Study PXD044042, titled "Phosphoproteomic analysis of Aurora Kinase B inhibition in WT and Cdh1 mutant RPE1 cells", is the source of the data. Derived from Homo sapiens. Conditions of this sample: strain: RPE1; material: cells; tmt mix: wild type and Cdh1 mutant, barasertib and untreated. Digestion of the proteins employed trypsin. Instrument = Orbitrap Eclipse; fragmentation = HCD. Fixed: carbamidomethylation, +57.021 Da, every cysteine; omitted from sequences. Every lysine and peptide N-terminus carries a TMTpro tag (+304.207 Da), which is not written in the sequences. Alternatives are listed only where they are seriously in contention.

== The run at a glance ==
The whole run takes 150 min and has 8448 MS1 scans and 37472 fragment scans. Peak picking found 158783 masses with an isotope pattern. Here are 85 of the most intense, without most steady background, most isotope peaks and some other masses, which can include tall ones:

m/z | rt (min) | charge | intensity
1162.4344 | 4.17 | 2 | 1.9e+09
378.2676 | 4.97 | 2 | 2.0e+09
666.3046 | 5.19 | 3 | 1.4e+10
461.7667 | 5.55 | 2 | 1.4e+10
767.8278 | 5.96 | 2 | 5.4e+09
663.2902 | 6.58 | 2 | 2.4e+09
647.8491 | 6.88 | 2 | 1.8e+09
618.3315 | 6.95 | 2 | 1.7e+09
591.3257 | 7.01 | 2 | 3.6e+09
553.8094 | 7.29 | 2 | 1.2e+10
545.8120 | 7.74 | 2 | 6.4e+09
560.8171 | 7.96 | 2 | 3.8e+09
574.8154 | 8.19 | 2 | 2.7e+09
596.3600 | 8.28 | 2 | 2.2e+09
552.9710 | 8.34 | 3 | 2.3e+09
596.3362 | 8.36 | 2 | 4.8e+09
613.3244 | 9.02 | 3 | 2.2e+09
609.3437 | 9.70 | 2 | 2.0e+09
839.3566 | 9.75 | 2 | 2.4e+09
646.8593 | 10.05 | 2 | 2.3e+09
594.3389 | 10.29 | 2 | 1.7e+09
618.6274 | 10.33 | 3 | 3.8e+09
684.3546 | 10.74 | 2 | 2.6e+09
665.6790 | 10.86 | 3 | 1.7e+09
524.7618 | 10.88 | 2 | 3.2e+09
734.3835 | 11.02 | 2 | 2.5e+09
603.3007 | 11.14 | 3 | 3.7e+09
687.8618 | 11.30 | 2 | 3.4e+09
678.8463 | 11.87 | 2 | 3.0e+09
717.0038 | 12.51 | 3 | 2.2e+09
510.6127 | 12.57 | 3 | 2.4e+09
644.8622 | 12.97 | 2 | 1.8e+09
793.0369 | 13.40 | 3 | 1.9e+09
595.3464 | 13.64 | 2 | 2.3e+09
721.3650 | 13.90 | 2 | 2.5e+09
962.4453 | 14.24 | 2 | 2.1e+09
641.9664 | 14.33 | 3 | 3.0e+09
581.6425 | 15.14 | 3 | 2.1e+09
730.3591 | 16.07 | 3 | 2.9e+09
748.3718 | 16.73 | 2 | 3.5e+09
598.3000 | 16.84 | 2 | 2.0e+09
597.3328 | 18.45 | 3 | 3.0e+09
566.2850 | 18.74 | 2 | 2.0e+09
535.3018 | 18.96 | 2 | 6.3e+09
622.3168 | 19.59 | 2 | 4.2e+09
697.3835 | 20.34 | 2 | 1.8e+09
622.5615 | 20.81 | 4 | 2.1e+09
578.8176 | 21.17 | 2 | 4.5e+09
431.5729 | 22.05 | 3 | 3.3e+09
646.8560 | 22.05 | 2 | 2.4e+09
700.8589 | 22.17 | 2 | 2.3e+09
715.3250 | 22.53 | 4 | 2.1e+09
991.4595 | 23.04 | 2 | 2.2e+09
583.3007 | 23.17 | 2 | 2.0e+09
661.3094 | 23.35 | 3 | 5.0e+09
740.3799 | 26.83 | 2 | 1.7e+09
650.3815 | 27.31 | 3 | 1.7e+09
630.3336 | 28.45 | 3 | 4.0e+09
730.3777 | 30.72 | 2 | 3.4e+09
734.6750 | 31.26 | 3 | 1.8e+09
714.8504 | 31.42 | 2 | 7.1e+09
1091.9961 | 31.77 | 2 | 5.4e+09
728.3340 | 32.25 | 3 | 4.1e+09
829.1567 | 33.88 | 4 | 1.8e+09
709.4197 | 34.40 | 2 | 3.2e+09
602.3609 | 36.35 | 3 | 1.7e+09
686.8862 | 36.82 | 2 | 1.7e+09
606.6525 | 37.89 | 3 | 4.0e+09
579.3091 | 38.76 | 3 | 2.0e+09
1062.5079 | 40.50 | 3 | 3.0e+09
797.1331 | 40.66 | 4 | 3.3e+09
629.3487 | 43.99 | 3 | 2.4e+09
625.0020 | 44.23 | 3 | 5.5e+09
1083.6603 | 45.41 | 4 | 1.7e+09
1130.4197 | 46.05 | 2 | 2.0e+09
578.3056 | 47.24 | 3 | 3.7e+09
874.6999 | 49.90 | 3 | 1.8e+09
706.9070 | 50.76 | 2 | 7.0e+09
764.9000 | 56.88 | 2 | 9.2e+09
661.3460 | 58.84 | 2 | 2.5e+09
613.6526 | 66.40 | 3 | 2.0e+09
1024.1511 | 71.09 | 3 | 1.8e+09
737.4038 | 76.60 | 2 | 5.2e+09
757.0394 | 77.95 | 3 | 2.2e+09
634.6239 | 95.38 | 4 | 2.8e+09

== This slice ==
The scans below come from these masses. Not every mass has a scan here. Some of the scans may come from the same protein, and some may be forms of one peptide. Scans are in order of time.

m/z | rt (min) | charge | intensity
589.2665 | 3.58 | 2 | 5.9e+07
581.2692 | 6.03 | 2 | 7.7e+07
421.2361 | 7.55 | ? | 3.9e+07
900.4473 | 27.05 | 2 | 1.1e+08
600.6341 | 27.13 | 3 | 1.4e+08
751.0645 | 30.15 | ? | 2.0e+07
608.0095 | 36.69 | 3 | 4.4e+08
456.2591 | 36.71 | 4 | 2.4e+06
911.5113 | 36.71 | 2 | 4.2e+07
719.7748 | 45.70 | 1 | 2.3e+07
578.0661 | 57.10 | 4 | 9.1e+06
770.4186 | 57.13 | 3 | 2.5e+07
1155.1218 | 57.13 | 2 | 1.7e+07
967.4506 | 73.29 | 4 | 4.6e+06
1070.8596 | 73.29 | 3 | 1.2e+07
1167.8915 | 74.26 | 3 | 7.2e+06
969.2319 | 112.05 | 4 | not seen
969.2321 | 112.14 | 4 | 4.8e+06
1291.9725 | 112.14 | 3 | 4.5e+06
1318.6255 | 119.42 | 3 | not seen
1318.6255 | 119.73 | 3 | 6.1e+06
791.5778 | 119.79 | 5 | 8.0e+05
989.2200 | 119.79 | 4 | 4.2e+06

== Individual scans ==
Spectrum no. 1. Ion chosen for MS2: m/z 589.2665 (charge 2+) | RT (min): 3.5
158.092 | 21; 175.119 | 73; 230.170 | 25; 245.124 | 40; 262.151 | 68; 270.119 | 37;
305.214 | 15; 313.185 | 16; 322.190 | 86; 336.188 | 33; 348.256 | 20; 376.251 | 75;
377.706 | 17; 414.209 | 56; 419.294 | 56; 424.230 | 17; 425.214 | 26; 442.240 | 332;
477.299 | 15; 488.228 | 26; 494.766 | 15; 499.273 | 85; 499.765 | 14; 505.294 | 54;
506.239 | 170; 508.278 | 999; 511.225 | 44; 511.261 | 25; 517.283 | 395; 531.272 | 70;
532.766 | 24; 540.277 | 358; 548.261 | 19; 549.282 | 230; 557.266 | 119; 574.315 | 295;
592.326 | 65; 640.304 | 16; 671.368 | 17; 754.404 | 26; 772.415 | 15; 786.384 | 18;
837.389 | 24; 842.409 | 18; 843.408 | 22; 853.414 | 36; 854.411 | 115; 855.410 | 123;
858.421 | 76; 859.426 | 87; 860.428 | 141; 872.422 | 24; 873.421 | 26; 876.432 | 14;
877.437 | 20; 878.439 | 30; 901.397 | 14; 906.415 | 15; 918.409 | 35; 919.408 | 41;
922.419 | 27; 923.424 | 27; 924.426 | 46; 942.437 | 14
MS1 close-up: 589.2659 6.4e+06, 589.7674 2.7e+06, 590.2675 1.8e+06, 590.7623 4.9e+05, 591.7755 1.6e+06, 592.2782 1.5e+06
Ranked matches:
1. AES(ph)PM(ox)SR, probability 0.99
Peak labels:
* 175.119 = y1
* 262.151 = y2
* 506.239 = y4
* 376.251 = b1
* 505.294 = b2
* 158.092 = y1-NH3
* 245.124 = y2-NH3
* 442.240 = y4-CH4SO
* 488.228 = y4-H2O
* 574.315 = b3-H3PO4
* 671.368 = b4-H3PO4
* 348.256 = a1
* 477.299 = a2
* 540.277 = precursor-H3PO4++
* 557.266 = precursor-CH4SO++
* 305.214 = intact tag

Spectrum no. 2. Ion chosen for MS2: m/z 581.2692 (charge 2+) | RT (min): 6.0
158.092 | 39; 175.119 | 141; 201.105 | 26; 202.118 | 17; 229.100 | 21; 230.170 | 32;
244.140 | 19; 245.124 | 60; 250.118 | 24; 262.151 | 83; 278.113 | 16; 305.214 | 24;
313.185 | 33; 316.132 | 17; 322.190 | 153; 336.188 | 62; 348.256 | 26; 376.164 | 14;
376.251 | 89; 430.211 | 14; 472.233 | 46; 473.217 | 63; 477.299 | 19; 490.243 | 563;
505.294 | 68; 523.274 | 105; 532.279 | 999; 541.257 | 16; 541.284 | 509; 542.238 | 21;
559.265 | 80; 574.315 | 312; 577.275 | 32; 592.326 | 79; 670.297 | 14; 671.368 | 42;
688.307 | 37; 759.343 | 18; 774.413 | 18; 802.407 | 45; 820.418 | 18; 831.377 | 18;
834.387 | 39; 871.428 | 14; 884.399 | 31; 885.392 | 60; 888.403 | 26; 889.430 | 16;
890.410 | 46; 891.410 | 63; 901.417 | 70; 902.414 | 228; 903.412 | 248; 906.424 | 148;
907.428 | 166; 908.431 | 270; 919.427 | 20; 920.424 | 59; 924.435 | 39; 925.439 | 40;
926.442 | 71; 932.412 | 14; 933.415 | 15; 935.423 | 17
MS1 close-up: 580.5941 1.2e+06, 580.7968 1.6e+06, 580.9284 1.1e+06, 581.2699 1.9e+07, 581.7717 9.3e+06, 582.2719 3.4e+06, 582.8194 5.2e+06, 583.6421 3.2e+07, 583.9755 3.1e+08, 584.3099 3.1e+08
Compared with scan 1, this peptide measures about 15.99 Da lighter. Shared peaks include that scan's b1, b2, y1 and y2. Moved by the same mass: that scan's y4 to 490.243.
Ranked matches:
1. AES(ph)PMSR, probability 0.99
Peak labels:
* 175.119 = y1
* 262.151 = y2
* 490.243 = y4
* 376.251 = b1
* 505.294 = b2
* 158.092 = y1-NH3
* 244.140 = y2-H2O
* 245.124 = y2-NH3
* 376.164 = y3-NH3
* 472.233 = y4-H2O
* 473.217 = y4-NH3
* 559.265 = y5-H3PO4
* 688.307 = y6-H3PO4
* 574.315 = b3-H3PO4
* 671.368 = b4-H3PO4
* 802.407 = b5-H3PO4
* 348.256 = a1
* 477.299 = a2
* 532.279 = precursor-H3PO4++
* 201.105 = int PM-CO
* 229.100 = int PM
* 316.132 = int PMS
* 305.214 = intact tag

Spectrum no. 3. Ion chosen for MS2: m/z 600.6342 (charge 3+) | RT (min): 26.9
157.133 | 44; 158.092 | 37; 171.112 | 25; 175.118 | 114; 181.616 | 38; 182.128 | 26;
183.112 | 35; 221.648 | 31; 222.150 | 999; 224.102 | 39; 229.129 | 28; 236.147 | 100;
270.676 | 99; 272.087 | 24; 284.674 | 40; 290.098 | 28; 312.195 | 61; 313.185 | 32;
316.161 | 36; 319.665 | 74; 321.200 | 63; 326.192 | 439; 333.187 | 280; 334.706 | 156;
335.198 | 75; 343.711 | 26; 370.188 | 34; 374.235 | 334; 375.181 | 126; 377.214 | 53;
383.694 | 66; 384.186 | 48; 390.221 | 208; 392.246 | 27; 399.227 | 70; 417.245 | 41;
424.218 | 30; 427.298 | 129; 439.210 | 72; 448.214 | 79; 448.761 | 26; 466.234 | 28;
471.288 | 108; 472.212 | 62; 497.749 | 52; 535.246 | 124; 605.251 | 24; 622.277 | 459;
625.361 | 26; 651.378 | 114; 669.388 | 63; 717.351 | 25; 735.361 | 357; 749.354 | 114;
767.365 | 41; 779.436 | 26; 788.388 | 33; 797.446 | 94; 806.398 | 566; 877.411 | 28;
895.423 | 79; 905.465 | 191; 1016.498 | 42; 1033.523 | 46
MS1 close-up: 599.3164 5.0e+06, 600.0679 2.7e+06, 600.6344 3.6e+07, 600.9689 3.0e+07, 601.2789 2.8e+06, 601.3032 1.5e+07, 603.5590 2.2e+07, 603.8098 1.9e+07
Ranked matches:
1. S(ph)PPTQVAISSDSAR, probability 0.99
Peak labels:
* 175.118 = y1
* 333.187 = y3
* 448.214 = y4
* 535.246 = y5
* 622.277 = y6
* 735.361 = y7
* 806.398 = y8
* 905.465 = y9
* 1033.523 = y10
* 472.212 = b1
* 767.365 = b4
* 895.423 = b5
* 158.092 = y1-NH3
* 229.129 = y2-NH3
* 316.161 = y3-NH3
* 605.251 = y6-NH3
* 717.351 = y7-H2O
* 788.388 = y8-H2O
* 1016.498 = y10-NH3
* 471.288 = b2-H3PO4
* 669.388 = b4-H3PO4
* 749.354 = b4-H2O
* 797.446 = b5-H3PO4
* 877.411 = b5-H2O
* 171.112 = int VA
* 272.087 = int SSD-H2O
* 290.098 = int SSD
* 424.218 = int PPTQ

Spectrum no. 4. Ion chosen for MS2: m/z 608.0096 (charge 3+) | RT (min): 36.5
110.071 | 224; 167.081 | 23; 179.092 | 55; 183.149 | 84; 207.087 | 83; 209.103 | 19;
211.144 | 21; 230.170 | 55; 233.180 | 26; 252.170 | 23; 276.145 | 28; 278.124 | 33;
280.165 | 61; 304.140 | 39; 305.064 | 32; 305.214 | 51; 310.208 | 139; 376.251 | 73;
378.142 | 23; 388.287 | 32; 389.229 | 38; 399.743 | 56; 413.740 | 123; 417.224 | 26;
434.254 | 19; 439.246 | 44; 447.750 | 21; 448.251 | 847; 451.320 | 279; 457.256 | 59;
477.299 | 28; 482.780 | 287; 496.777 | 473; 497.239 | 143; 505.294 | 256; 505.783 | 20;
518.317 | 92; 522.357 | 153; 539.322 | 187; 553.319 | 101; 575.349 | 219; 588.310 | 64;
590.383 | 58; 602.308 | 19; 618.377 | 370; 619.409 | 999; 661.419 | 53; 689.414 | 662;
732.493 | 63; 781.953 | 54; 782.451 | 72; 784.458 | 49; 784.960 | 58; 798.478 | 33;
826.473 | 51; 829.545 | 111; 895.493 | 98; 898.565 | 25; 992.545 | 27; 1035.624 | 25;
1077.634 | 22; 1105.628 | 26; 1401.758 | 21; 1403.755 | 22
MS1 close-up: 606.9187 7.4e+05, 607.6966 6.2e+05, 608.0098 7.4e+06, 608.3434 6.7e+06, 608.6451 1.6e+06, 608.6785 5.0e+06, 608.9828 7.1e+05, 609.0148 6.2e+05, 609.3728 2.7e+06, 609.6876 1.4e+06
Ranked matches:
1. AELAHS(ph)PLPAK, probability 0.99
Peak labels:
* 451.320 = y1
* 522.357 = y2
* 619.409 = y3
* 310.208 = y3++
* 732.493 = y4
* 829.545 = y5
* 376.251 = b1
* 505.294 = b2
* 618.377 = b3
* 689.414 = b4
* 826.473 = b5
* 413.740 = b5++
* 497.239 = b6++
* 602.308 = b8++
* 898.565 = y6-H3PO4
* 1035.624 = y7-H3PO4
* 518.317 = y7-H3PO4++
* 895.493 = b6-H3PO4
* 448.251 = b6-H3PO4++
* 992.545 = b7-H3PO4
* 496.777 = b7-H3PO4++
* 1105.628 = b8-H3PO4
* 553.319 = b8-H3PO4++
* 477.299 = a2
* 590.383 = a3
* 661.419 = a4
* 798.478 = a5
* 575.349 = precursor-H3PO4+++
* 183.149 = int PL-CO
* 209.103 = int AH
* 211.144 = int PL
* 305.064 = int HS(ph)
* 378.142 = int S(ph)PL
* 110.071 = H immonium
* 305.214 = intact tag

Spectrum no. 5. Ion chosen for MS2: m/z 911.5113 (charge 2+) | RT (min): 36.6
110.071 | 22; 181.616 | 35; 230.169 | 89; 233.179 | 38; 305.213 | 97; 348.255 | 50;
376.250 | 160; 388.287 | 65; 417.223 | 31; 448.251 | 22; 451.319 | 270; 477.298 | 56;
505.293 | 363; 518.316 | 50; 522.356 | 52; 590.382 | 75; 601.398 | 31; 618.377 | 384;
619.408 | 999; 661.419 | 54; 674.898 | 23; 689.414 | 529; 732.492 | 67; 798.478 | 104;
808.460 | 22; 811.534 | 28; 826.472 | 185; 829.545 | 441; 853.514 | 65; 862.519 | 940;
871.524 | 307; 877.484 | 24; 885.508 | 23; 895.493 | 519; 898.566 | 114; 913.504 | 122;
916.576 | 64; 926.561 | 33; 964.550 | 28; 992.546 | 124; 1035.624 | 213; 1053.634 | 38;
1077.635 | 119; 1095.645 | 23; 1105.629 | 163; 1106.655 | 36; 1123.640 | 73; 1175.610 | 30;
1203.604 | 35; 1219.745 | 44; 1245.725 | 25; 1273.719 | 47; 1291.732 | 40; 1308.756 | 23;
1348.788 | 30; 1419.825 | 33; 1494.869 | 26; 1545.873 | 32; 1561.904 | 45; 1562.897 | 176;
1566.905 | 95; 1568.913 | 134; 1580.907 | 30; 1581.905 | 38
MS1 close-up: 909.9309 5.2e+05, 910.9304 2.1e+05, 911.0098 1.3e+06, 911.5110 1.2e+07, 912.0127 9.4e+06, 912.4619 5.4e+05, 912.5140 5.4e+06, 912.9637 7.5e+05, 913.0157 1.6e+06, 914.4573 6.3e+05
The same neutral mass as scan 4, in a different charge state and at about the same time. Recurring here: scan 4's b3, b4, b5, y1, y2, y3, y4 and y5.
Ranked matches:
1. AELAHS(ph)PLPAK, probability 0.99
Peak labels:
* 451.319 = y1
* 522.356 = y2
* 619.408 = y3
* 732.492 = y4
* 829.545 = y5
* 376.250 = b1
* 505.293 = b2
* 618.377 = b3
* 689.414 = b4
* 826.472 = b5
* 1203.604 = b8
* 601.398 = y3-H2O
* 898.566 = y6-H3PO4
* 1035.624 = y7-H3PO4
* 518.316 = y7-H3PO4++
* 1106.655 = y8-H3PO4
* 1219.745 = y9-H3PO4
* 1348.788 = y10-H3PO4
* 674.898 = y10-H3PO4++
* 808.460 = b5-H2O
* 895.493 = b6-H3PO4
* 448.251 = b6-H3PO4++
* 992.546 = b7-H3PO4
* 1105.629 = b8-H3PO4
* 1273.719 = b10-H3PO4
* 348.255 = a1
* 477.298 = a2
* 590.382 = a3
* 661.419 = a4
* 798.478 = a5
* 1175.610 = a8
* 862.519 = precursor-H3PO4++
* 110.071 = H immonium
* 305.213 = intact tag

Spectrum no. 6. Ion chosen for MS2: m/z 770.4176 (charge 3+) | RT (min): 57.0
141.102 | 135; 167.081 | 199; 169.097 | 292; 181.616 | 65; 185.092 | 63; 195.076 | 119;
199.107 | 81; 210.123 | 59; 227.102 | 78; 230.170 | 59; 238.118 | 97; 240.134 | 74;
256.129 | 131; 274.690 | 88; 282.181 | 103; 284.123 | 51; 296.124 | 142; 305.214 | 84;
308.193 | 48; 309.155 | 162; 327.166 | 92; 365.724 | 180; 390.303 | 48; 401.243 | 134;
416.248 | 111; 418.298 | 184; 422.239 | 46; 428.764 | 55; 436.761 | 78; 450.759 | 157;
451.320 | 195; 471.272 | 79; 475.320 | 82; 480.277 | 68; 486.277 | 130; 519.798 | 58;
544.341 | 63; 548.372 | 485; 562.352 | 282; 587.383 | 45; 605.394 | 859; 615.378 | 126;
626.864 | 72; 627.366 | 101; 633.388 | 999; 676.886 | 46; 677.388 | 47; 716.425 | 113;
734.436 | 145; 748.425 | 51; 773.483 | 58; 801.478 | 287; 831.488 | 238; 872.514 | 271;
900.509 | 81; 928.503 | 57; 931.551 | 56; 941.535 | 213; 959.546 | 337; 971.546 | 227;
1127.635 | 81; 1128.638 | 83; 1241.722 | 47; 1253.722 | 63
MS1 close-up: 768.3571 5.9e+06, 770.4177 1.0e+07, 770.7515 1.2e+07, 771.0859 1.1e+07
Ranked matches:
1. LGSAPAASPALAS(ph)PEGPK, probability 0.99
Peak labels:
* 451.320 = y1
* 548.372 = y2
* 274.690 = y2++
* 605.394 = y3
* 734.436 = y4
* 831.488 = y5
* 416.248 = y5++
* 418.298 = b1
* 475.320 = b2
* 562.352 = b3
* 633.388 = b4
* 801.478 = b6
* 872.514 = b7
* 959.546 = b8
* 1127.635 = b10
* 587.383 = y3-H2O
* 716.425 = y4-H2O
* 900.509 = y6-H3PO4
* 450.759 = y6-H3PO4++
* 971.546 = y7-H3PO4
* 486.277 = y7-H3PO4++
* 626.864 = y10-H3PO4++
* 544.341 = b3-H2O
* 615.378 = b4-H2O
* 941.535 = b8-H2O
* 390.303 = a1
* 773.483 = a6
* 931.551 = a8
* 141.102 = int AP-CO
* 167.081 = int SP-H2O
* 169.097 = int AP
* 185.092 = int SP
* 199.107 = int PE-CO
* 227.102 = int PE
* 238.118 = int SAP-H2O
* 240.134 = int APA
* 256.129 = int SAP
* 282.181 = int PAL
* 284.123 = int PEG
* 327.166 = int SAPA
* 305.214 = intact tag
* 627.366 = y10-H3PO4++ 13C
* 1128.638 = b10 13C

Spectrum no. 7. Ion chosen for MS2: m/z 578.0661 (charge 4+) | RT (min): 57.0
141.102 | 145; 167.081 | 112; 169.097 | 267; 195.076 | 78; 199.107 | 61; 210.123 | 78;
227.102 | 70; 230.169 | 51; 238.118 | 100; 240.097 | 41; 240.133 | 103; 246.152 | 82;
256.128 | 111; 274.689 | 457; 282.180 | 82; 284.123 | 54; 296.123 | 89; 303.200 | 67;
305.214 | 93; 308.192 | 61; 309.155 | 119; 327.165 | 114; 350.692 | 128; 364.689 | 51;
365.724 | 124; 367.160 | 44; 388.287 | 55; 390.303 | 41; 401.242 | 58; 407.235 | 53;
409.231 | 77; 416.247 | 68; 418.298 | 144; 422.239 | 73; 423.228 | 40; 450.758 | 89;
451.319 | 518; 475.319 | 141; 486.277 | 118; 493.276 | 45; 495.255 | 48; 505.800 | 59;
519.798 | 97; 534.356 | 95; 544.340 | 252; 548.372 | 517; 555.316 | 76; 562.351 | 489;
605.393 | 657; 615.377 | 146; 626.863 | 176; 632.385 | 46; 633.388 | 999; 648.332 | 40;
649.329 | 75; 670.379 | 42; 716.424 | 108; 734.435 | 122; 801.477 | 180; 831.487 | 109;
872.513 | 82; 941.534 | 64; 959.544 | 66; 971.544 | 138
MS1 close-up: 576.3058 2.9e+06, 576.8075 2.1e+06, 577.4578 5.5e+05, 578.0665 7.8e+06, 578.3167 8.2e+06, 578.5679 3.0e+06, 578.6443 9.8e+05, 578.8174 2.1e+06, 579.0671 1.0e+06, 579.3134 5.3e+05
The same neutral mass as scan 6, at another charge and at about the same time. Shared peaks include scan 6's b8, y1, y2, y2++, y3, y4, y5 and y5++.
Ranked matches:
1. LGSAPAASPALAS(ph)PEGPK, probability 0.98
Peak labels:
* 451.319 = y1
* 548.372 = y2
* 274.689 = y2++
* 605.393 = y3
* 303.200 = y3++
* 734.435 = y4
* 831.487 = y5
* 416.247 = y5++
* 418.298 = b1
* 475.319 = b2
* 562.351 = b3
* 633.388 = b4
* 801.477 = b6
* 872.513 = b7
* 959.544 = b8
* 716.424 = y4-H2O
* 450.758 = y6-H3PO4++
* 971.544 = y7-H3PO4
* 486.277 = y7-H3PO4++
* 626.863 = y10-H3PO4++
* 670.379 = y11-H3PO4++
* 544.340 = b3-H2O
* 615.377 = b4-H2O
* 941.534 = b8-H2O
* 390.303 = a1
* 534.356 = a3
* 141.102 = int AP-CO
* 169.097 = int AP
* 199.107 = int PE-CO
* 227.102 = int PE
* 238.118 = int SAP-H2O
* 240.133 = int APA
* 256.128 = int SAP
* 282.180 = int PAL
* 284.123 = int PEG
* 327.165 = int SAPA
* 495.255 = int PAASPA
* 305.214 = intact tag

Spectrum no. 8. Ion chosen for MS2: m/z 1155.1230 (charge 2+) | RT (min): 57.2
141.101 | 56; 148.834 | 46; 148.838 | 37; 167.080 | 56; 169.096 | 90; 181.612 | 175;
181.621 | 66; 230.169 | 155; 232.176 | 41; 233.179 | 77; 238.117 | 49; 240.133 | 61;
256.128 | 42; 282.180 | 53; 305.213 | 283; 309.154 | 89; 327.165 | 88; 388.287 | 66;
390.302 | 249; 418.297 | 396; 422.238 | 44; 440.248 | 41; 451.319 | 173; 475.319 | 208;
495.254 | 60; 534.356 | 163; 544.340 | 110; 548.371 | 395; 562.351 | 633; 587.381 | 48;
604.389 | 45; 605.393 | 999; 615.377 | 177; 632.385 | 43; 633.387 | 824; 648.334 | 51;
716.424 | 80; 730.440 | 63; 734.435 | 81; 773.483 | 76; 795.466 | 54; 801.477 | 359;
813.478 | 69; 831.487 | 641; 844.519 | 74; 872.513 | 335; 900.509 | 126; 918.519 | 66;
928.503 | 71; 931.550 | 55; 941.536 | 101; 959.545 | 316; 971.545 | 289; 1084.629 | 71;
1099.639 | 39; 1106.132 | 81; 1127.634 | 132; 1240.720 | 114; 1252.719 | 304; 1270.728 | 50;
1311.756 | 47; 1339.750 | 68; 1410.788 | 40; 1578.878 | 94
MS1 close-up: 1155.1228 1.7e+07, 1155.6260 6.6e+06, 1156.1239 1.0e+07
Same neutral mass as scan 6, at another charge and at about the same time. The peaks in common include scan 6's b7, b8, b10, y1, y2, y3, y4 and y5.
Ranked matches:
1. LGSAPAASPALAS(ph)PEGPK, probability 0.99
Peak labels:
* 451.319 = y1
* 548.371 = y2
* 605.393 = y3
* 734.435 = y4
* 831.487 = y5
* 418.297 = b1
* 475.319 = b2
* 562.351 = b3
* 633.387 = b4
* 730.440 = b5
* 801.477 = b6
* 872.513 = b7
* 959.545 = b8
* 1127.634 = b10
* 1240.720 = b11
* 1311.756 = b12
* 587.381 = y3-H2O
* 716.424 = y4-H2O
* 813.478 = y5-H2O
* 900.509 = y6-H3PO4
* 971.545 = y7-H3PO4
* 1084.629 = y8-H3PO4
* 1252.719 = y10-H3PO4
* 1339.750 = y11-H3PO4
* 1410.788 = y12-H3PO4
* 1578.878 = y14-H3PO4
* 544.340 = b3-H2O
* 615.377 = b4-H2O
* 941.536 = b8-H2O
* 390.302 = a1
* 534.356 = a3
* 773.483 = a6
* 844.519 = a7
* 931.550 = a8
* 1099.639 = a10
* 1106.132 = precursor-H3PO4++
* 141.101 = int AP-CO
* 169.096 = int AP
* 238.117 = int SAP-H2O
* 240.133 = int APA
* 256.128 = int SAP
* 282.180 = int PAL
* 327.165 = int SAPA
* 495.254 = int PAASPA
* 305.213 = intact tag

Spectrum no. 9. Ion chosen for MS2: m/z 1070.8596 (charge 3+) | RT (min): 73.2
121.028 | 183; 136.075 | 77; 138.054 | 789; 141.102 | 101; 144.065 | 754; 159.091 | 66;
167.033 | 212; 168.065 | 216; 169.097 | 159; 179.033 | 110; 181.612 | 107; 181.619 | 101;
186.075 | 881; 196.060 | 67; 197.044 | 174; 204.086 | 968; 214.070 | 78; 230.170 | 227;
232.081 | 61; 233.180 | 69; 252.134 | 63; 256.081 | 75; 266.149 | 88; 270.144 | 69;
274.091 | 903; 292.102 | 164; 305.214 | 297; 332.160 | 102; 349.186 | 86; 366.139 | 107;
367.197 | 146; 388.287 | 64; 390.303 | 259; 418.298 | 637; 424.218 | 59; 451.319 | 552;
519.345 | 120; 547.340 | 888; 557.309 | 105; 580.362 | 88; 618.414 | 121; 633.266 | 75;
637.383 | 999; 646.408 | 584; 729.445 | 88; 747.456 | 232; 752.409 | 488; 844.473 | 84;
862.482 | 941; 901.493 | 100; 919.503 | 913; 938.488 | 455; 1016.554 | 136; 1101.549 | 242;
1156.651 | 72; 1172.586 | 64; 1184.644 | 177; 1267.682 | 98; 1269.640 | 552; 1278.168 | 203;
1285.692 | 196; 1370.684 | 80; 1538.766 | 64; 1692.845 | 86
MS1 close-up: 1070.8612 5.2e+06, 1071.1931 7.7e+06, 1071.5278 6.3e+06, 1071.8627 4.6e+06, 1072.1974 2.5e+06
Ranked matches: no peptide assigned

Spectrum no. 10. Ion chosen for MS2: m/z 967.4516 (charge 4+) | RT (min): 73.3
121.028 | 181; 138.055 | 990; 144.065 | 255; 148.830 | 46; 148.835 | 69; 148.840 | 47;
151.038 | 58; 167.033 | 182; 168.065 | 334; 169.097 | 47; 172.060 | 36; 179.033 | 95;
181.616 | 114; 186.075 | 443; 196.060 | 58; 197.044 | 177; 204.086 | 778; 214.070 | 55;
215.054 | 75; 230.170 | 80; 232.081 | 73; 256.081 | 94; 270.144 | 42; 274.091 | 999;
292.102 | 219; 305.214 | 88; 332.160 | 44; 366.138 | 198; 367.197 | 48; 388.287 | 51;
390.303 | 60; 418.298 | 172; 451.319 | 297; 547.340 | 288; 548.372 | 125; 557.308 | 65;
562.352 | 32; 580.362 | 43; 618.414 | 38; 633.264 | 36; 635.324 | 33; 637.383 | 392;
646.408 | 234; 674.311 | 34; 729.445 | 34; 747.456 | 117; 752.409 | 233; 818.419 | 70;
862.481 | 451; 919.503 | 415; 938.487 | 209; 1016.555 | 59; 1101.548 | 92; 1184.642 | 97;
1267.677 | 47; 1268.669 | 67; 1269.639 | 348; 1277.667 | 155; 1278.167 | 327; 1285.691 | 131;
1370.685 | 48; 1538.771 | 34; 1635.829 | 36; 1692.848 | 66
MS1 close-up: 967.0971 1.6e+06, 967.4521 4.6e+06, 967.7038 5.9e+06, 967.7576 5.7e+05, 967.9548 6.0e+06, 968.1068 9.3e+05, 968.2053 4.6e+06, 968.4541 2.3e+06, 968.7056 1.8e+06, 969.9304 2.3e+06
Ranked matches:
1. LEVTDGPPATPAYWDGEK plus O-linked sugar of composition HexNAc2Hex2NeuAc2 (+1312.455 Da), site not determined, probability 0.90
Peak labels:
* 451.319 = y1
* 580.362 = y2
* 637.383 = y3
* 752.409 = y4
* 938.487 = y5
* 1101.548 = y6
* 1269.639 = y8
* 635.324 = y8++
* 1370.685 = y9
* 1538.771 = y11
* 1635.829 = y12
* 818.419 = y12++
* 1692.848 = y13
* 418.298 = b1
* 547.340 = b2
* 646.408 = b3
* 747.456 = b4
* 862.481 = b5
* 919.503 = b6
* 1016.555 = b7
* 1184.642 = b9
* 1285.691 = b10
* 562.352 = y2-H2O
* 729.445 = b4-H2O
* 1267.677 = b10-H2O
* 390.303 = a1
* 618.414 = a3
* 138.055 = oxonium HexNAc fragment
* 144.065 = oxonium HexNAc fragment
* 168.065 = oxonium HexNAc-2H2O
* 186.075 = oxonium HexNAc-H2O
* 204.086 = oxonium HexNAc
* 274.091 = oxonium NeuAc-H2O
* 292.102 = oxonium NeuAc
* 366.138 = oxonium HexHexNAc
* 1277.667 = Y0++
* 169.097 = int PA
* 270.144 = int PAT
* 332.160 = int PAY
* 367.197 = int PPAT
* 633.264 = int PAYWD
* 305.214 = intact tag
* 1278.167 = Y0++ 13C

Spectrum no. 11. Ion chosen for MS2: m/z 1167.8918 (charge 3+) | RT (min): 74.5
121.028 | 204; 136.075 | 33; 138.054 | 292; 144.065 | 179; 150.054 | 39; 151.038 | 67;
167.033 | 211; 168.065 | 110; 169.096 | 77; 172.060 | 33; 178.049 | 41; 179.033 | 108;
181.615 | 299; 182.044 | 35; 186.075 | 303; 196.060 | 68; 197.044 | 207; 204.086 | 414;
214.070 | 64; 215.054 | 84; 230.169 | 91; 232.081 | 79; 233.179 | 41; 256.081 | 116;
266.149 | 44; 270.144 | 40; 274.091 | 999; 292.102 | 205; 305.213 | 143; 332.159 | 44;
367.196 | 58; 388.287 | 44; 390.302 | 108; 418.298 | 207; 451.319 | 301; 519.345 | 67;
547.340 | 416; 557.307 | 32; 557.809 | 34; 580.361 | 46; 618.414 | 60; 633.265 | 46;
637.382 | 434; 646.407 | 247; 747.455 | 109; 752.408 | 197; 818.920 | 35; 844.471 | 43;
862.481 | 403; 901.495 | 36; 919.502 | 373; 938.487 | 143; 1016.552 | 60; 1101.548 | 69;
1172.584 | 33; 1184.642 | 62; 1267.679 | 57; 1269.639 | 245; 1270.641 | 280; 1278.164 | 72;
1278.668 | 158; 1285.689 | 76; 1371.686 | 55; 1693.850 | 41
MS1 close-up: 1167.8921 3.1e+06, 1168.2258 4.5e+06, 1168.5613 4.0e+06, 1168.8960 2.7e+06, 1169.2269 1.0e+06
Ranked matches: unidentified

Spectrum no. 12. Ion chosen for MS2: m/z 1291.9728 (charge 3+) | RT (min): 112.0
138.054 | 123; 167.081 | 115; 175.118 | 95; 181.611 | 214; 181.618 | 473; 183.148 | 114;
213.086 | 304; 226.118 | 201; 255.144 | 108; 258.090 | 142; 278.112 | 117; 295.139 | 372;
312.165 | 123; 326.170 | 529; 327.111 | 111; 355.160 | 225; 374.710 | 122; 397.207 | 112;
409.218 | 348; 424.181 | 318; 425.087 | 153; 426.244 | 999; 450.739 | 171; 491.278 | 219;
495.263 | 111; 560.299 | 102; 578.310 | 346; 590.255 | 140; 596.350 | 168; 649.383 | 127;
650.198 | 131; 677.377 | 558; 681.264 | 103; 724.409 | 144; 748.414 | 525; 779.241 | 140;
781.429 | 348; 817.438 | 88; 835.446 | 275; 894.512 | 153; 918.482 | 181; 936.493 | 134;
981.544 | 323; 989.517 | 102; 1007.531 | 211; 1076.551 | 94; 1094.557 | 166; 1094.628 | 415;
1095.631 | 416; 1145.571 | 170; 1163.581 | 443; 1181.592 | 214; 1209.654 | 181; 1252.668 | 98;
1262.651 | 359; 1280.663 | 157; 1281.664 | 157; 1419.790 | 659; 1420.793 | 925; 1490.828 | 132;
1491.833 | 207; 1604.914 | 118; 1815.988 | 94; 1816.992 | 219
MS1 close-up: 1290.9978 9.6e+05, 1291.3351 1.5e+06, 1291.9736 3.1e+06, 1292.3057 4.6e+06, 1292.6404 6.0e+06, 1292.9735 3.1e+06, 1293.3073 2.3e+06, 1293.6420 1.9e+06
Ranked matches:
1. GESVASTASSVPCS(ph)PQEPDLAPLDLSLGGAGIPGPR, probability 0.99
Peak labels:
* 175.118 = y1
* 426.244 = y4
* 596.350 = y6
* 724.409 = y8
* 781.429 = y9
* 894.512 = y10
* 981.544 = y11
* 1094.628 = y12
* 1209.654 = y13
* 1419.790 = y15
* 1490.828 = y16
* 1815.988 = y19
* 491.278 = b2
* 578.310 = b3
* 677.377 = b4
* 748.414 = b5
* 835.446 = b6
* 936.493 = b7
* 1007.531 = b8
* 1094.557 = b9
* 1181.592 = b10
* 1280.663 = b11
* 255.144 = y2-NH3
* 312.165 = y3-NH3
* 409.218 = y4-NH3
* 560.299 = b3-H2O
* 817.438 = b6-H2O
* 918.482 = b7-H2O
* 989.517 = b8-H2O
* 1076.551 = b9-H2O
* 1163.581 = b10-H2O
* 1262.651 = b11-H2O
* 649.383 = a4
* 1252.668 = a11
* 213.086 = int PD
* 226.118 = int PQ
* 258.090 = int PC
* 326.170 = int PDL
* 355.160 = int PQE
* 397.207 = int PDLA
* 425.087 = int PCS(ph)
* 650.198 = int PCS(ph)PQ
* 779.241 = int PCS(ph)PQE
* 1095.631 = y12 13C
* 1281.664 = b11 13C
* 1420.793 = y15 13C
* 1491.833 = y16 13C

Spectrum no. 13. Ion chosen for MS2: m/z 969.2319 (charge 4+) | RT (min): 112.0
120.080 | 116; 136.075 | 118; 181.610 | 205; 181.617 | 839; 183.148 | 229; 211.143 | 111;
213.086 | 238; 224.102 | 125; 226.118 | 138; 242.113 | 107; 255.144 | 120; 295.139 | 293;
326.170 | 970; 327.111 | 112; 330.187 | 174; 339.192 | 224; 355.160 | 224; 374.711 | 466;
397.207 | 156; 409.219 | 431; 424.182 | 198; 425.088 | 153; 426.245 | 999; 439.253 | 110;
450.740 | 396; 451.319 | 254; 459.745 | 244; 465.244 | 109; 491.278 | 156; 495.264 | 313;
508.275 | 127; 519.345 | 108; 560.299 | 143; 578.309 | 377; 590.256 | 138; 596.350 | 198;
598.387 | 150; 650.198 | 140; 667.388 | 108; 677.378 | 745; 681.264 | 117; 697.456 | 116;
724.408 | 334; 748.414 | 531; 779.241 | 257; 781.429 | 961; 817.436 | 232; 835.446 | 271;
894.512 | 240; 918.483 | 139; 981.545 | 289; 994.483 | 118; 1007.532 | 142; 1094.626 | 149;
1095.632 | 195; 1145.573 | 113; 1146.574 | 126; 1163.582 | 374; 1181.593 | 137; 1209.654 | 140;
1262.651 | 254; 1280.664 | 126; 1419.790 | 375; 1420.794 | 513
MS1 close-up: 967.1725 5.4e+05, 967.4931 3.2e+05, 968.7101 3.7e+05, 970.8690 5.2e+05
The same neutral mass as scan 12, in a different charge state and at about the same time. The peaks in common include scan 12's y6, y8, y9, y10, y11, y12, y13 and y15.
Ranked matches:
1. GESVASTASSVPCS(ph)PQEPDLAPLDLSLGGAGIPGPR, probability 0.98
Peak labels:
* 426.245 = y4
* 596.350 = y6
* 667.388 = y7
* 724.408 = y8
* 781.429 = y9
* 894.512 = y10
* 981.545 = y11
* 1094.626 = y12
* 1209.654 = y13
* 1419.790 = y15
* 491.278 = b2
* 578.309 = b3
* 677.378 = b4
* 748.414 = b5
* 835.446 = b6
* 1007.532 = b8
* 1181.593 = b10
* 1280.664 = b11
* 255.144 = y2-NH3
* 409.219 = y4-NH3
* 560.299 = b3-H2O
* 817.436 = b6-H2O
* 918.483 = b7-H2O
* 1163.582 = b10-H2O
* 1262.651 = b11-H2O
* 183.148 = int PL-CO
* 211.143 = int PL
* 213.086 = int PD
* 226.118 = int PQ
* 326.170 = int PDL
* 355.160 = int PQE
* 397.207 = int PDLA
* 425.088 = int PCS(ph)
* 439.253 = int PLDL
* 650.198 = int PCS(ph)PQ
* 779.241 = int PCS(ph)PQE
* 1095.632 = y12 13C
* 1420.794 = y15 13C

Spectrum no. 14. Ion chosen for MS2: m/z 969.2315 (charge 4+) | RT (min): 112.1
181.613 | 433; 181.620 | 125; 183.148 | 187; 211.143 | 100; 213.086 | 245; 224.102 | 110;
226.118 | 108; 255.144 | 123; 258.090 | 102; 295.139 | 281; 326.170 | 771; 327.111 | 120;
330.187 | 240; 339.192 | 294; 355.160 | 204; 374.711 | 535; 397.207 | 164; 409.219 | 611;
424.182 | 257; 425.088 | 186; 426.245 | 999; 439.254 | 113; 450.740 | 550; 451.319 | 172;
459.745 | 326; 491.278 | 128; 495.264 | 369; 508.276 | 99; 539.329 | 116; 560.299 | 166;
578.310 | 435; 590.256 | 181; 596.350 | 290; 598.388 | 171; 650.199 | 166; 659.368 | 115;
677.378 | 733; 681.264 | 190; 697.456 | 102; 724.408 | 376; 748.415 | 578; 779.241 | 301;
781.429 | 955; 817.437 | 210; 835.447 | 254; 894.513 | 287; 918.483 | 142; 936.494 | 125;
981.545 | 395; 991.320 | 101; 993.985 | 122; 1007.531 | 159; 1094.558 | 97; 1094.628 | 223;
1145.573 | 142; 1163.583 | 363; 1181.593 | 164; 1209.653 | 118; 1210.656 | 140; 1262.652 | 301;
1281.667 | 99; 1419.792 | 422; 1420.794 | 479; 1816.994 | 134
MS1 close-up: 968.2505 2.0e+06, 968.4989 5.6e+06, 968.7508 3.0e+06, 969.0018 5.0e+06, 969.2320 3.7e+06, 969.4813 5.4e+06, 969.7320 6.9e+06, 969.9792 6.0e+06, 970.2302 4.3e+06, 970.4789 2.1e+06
The same neutral mass as scan 12, at another charge and at about the same time. Recurring here: that scan's y6, y8, y9, y10, y11, y12, y13 and y15.
Ranked matches:
1. GESVASTASSVPCS(ph)PQEPDLAPLDLSLGGAGIPGPR, probability 0.95
Peak labels:
* 426.245 = y4
* 539.329 = y5
* 596.350 = y6
* 724.408 = y8
* 781.429 = y9
* 894.513 = y10
* 981.545 = y11
* 1094.628 = y12
* 1209.653 = y13
* 1419.792 = y15
* 491.278 = b2
* 578.310 = b3
* 677.378 = b4
* 748.415 = b5
* 835.447 = b6
* 936.494 = b7
* 1007.531 = b8
* 1094.558 = b9
* 1181.593 = b10
* 255.144 = y2-NH3
* 409.219 = y4-NH3
* 560.299 = b3-H2O
* 659.368 = b4-H2O
* 817.437 = b6-H2O
* 918.483 = b7-H2O
* 1163.583 = b10-H2O
* 1262.652 = b11-H2O
* 183.148 = int PL-CO
* 211.143 = int PL
* 213.086 = int PD
* 226.118 = int PQ
* 258.090 = int PC
* 326.170 = int PDL
* 355.160 = int PQE
* 397.207 = int PDLA
* 425.088 = int PCS(ph)
* 439.254 = int PLDL
* 650.199 = int PCS(ph)PQ
* 779.241 = int PCS(ph)PQE
* 1210.656 = y13 13C
* 1420.794 = y15 13C

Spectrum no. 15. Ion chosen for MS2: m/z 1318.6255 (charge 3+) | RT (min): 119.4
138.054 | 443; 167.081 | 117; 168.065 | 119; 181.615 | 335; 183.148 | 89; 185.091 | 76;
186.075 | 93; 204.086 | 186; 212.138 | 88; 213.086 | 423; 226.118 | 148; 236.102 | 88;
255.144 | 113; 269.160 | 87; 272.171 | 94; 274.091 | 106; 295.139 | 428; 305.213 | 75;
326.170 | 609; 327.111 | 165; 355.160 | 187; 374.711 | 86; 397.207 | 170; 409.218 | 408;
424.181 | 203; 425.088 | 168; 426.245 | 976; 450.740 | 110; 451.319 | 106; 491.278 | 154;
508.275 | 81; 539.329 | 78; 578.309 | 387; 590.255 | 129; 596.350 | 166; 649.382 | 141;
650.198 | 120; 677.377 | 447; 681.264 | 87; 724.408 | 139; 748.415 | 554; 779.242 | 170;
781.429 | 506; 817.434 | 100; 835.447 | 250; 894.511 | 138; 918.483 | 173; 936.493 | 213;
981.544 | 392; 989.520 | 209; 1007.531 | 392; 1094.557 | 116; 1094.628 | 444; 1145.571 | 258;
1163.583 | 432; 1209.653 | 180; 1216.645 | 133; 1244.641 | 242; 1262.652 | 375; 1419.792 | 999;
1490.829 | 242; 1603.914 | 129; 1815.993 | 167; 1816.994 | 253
Compared with scan 13, this peptide measures about 79.96 Da heavier. Recurring here: scan 13's y6, y8, y9, y10, y11, y12, y13 and y15.
Ranked matches:
1. GESVASTASS(ph)VPCS(ph)PQEPDLAPLDLSLGGAGIPGPR, probability 0.90
2. GESVASTAS(ph)SVPCS(ph)PQEPDLAPLDLSLGGAGIPGPR, probability 0.10
Positional isomers that this scan does not fully resolve.
Peak labels, taking the likeliest candidate:
* 272.171 = y2
* 426.245 = y4
* 539.329 = y5
* 596.350 = y6
* 724.408 = y8
* 781.429 = y9
* 894.511 = y10
* 981.544 = y11
* 1094.628 = y12
* 1209.653 = y13
* 1419.792 = y15
* 1490.829 = y16
* 1603.914 = y17
* 1815.993 = y19
* 491.278 = b2
* 578.309 = b3
* 677.377 = b4
* 748.415 = b5
* 835.447 = b6
* 936.493 = b7
* 1007.531 = b8
* 1094.557 = b9
* 255.144 = y2-NH3
* 409.218 = y4-NH3
* 817.434 = b6-H2O
* 918.483 = b7-H2O
* 989.520 = b8-H2O
* 1163.583 = b10-H3PO4
* 1262.652 = b11-H3PO4
* 649.382 = a4
* 185.091 = int PD-CO
* 213.086 = int PD
* 226.118 = int PQ
* 326.170 = int PDL
* 355.160 = int PQE
* 397.207 = int PDLA
* 425.088 = int PCS(ph)
* 650.198 = int PCS(ph)PQ
* 779.242 = int PCS(ph)PQE
* 305.213 = intact tag
* 1816.994 = y19 13C

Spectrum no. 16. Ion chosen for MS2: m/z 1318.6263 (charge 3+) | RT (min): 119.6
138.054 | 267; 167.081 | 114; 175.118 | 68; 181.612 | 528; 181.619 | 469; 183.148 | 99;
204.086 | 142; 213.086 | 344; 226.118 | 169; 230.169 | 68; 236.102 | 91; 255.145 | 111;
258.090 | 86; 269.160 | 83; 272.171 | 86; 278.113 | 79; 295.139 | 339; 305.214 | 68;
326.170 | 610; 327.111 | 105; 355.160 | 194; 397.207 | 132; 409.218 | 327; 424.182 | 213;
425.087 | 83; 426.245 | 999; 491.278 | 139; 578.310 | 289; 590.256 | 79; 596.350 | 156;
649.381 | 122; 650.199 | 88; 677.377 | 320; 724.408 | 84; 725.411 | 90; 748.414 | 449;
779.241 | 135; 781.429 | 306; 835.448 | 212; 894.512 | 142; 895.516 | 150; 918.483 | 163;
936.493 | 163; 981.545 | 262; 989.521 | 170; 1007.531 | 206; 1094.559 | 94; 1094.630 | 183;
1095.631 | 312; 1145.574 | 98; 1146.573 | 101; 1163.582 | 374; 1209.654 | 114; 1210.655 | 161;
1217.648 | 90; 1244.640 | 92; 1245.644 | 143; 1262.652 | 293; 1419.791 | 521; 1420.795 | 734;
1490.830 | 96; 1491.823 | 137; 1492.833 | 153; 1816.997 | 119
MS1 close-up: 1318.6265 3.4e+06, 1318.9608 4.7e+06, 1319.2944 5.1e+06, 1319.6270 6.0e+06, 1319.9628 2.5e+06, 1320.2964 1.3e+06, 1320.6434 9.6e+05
The same precursor as scan 15 and at about the same time. The peaks in common include that scan's y8, y9, y10, y11, y12, y13, y15 and y16.
Ranked matches:
1. GESVASTASS(ph)VPCS(ph)PQEPDLAPLDLSLGGAGIPGPR, probability 0.95
Peak labels:
* 175.118 = y1
* 272.171 = y2
* 426.245 = y4
* 596.350 = y6
* 724.408 = y8
* 781.429 = y9
* 894.512 = y10
* 981.545 = y11
* 1094.630 = y12
* 1209.654 = y13
* 1419.791 = y15
* 1490.830 = y16
* 491.278 = b2
* 578.310 = b3
* 677.377 = b4
* 748.414 = b5
* 835.448 = b6
* 936.493 = b7
* 1007.531 = b8
* 1094.559 = b9
* 255.145 = y2-NH3
* 409.218 = y4-NH3
* 918.483 = b7-H2O
* 989.521 = b8-H2O
* 1163.582 = b10-H3PO4
* 1262.652 = b11-H3PO4
* 649.381 = a4
* 213.086 = int PD
* 226.118 = int PQ
* 258.090 = int PC
* 326.170 = int PDL
* 355.160 = int PQE
* 397.207 = int PDLA
* 425.087 = int PCS(ph)
* 650.199 = int PCS(ph)PQ
* 779.241 = int PCS(ph)PQE
* 305.214 = intact tag
* 895.516 = y10 13C
* 1210.655 = y13 13C
* 1420.795 = y15 13C
* 1491.823 = y16 13C
* 1492.833 = y16 13C2

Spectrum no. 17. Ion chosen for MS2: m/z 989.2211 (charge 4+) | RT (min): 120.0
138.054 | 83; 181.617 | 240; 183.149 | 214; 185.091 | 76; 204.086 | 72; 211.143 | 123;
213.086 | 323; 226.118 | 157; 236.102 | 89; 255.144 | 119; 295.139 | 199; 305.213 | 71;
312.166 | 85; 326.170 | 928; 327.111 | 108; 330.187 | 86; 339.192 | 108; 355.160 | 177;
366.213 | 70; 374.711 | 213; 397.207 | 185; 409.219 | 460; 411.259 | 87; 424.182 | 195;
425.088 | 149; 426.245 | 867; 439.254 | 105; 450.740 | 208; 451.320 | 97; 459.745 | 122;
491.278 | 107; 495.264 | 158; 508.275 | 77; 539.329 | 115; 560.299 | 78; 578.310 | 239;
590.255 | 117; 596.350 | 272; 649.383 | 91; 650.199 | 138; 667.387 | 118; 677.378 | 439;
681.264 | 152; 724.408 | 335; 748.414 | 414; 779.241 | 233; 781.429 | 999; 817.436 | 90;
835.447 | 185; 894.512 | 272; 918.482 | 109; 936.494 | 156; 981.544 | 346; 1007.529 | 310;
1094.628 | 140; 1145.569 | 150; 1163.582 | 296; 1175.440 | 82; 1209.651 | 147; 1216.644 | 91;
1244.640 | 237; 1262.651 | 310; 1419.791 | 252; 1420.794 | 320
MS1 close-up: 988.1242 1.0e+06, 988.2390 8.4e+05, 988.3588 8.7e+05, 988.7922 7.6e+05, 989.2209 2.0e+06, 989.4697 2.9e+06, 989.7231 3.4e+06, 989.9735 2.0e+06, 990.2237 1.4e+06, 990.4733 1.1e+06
Same neutral mass as scan 15, at another charge. A modification may sit on another residue here, which would move the fragments between the two sites. Shared peaks include that scan's y6, y8, y9, y10, y11, y12, y13 and y15.
Ranked matches:
1. GESVASTAS(ph)SVPCS(ph)PQEPDLAPLDLSLGGAGIPGPR, probability 0.50
2. GESVASTASS(ph)VPCS(ph)PQEPDLAPLDLSLGGAGIPGPR, probability 0.45
Positional isomers that this scan does not fully resolve.
Peak labels, taking the likeliest candidate:
* 426.245 = y4
* 539.329 = y5
* 596.350 = y6
* 667.387 = y7
* 724.408 = y8
* 781.429 = y9
* 894.512 = y10
* 981.544 = y11
* 1094.628 = y12
* 1209.651 = y13
* 1419.791 = y15
* 491.278 = b2
* 578.310 = b3
* 677.378 = b4
* 748.414 = b5
* 835.447 = b6
* 936.494 = b7
* 1007.529 = b8
* 255.144 = y2-NH3
* 312.166 = y3-NH3
* 409.219 = y4-NH3
* 560.299 = b3-H2O
* 817.436 = b6-H2O
* 918.482 = b7-H2O
* 1163.582 = b10-H3PO4
* 1262.651 = b11-H3PO4
* 649.383 = a4
* 183.149 = int PL-CO
* 185.091 = int PD-CO
* 211.143 = int PL
* 213.086 = int PD
* 226.118 = int PQ
* 326.170 = int PDL
* 355.160 = int PQE
* 397.207 = int PDLA
* 425.088 = int PCS(ph)
* 439.254 = int PLDL
* 650.199 = int PCS(ph)PQ
* 779.241 = int PCS(ph)PQE
* 305.213 = intact tag
* 1420.794 = y15 13C

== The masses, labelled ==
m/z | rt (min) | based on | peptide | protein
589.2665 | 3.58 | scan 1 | AES(ph)PM(ox)SR | CCDC9B
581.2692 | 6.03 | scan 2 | AES(ph)PMSR | CCDC9B
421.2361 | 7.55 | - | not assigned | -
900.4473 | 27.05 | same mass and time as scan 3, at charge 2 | S(ph)PPTQVAISSDSAR | CCDC9B
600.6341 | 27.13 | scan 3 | S(ph)PPTQVAISSDSAR | CCDC9B
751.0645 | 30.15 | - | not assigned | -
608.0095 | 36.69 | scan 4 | AELAHS(ph)PLPAK | MXRA8
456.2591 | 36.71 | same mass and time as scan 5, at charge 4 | AELAHS(ph)PLPAK | MXRA8
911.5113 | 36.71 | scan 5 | AELAHS(ph)PLPAK | MXRA8
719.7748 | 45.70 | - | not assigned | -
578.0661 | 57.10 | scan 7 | LGSAPAASPALAS(ph)PEGPK | CCDC9B
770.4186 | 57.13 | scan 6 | LGSAPAASPALAS(ph)PEGPK | CCDC9B
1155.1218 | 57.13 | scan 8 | LGSAPAASPALAS(ph)PEGPK | CCDC9B
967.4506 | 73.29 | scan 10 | LEVTDGPPATPAYWDGEK + O-linked sugar of composition HexNAc2Hex2NeuAc2 (+1312.455 Da) (site open) | MXRA8
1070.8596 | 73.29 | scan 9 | not assigned | -
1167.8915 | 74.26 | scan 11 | not assigned | -
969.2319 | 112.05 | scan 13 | GESVASTASSVPCS(ph)PQEPDLAPLDLSLGGAGIPGPR | CCDC9B
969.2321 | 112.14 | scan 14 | GESVASTASSVPCS(ph)PQEPDLAPLDLSLGGAGIPGPR | CCDC9B
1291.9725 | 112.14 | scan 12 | GESVASTASSVPCS(ph)PQEPDLAPLDLSLGGAGIPGPR | CCDC9B
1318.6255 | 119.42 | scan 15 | GESVASTASS(ph)VPCS(ph)PQEPDLAPLDLSLGGAGIPGPR (site uncertain) | CCDC9B
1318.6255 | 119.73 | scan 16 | GESVASTASS(ph)VPCS(ph)PQEPDLAPLDLSLGGAGIPGPR | CCDC9B
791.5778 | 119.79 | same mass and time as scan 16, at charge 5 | GESVASTASS(ph)VPCS(ph)PQEPDLAPLDLSLGGAGIPGPR | CCDC9B
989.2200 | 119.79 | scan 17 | GESVASTAS(ph)SVPCS(ph)PQEPDLAPLDLSLGGAGIPGPR (site uncertain) | CCDC9B

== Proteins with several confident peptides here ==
- Scans 1, 2, 3, 6, 7, 8, 12, 13, 14, 15, 16 and 17: 4 peptides of Coiled-coil domain-containing protein 9B (CCDC9B, Q6ZUT6). These scans cover residues 53-59, 201-214 and 380-433 of its 534 residues.
- Scans 4, 5 and 10: 2 peptides of Matrix remodeling-associated protein 8 (MXRA8, Q9BRK3). These scans cover residues 154-171 and 418-428 of its 442 residues.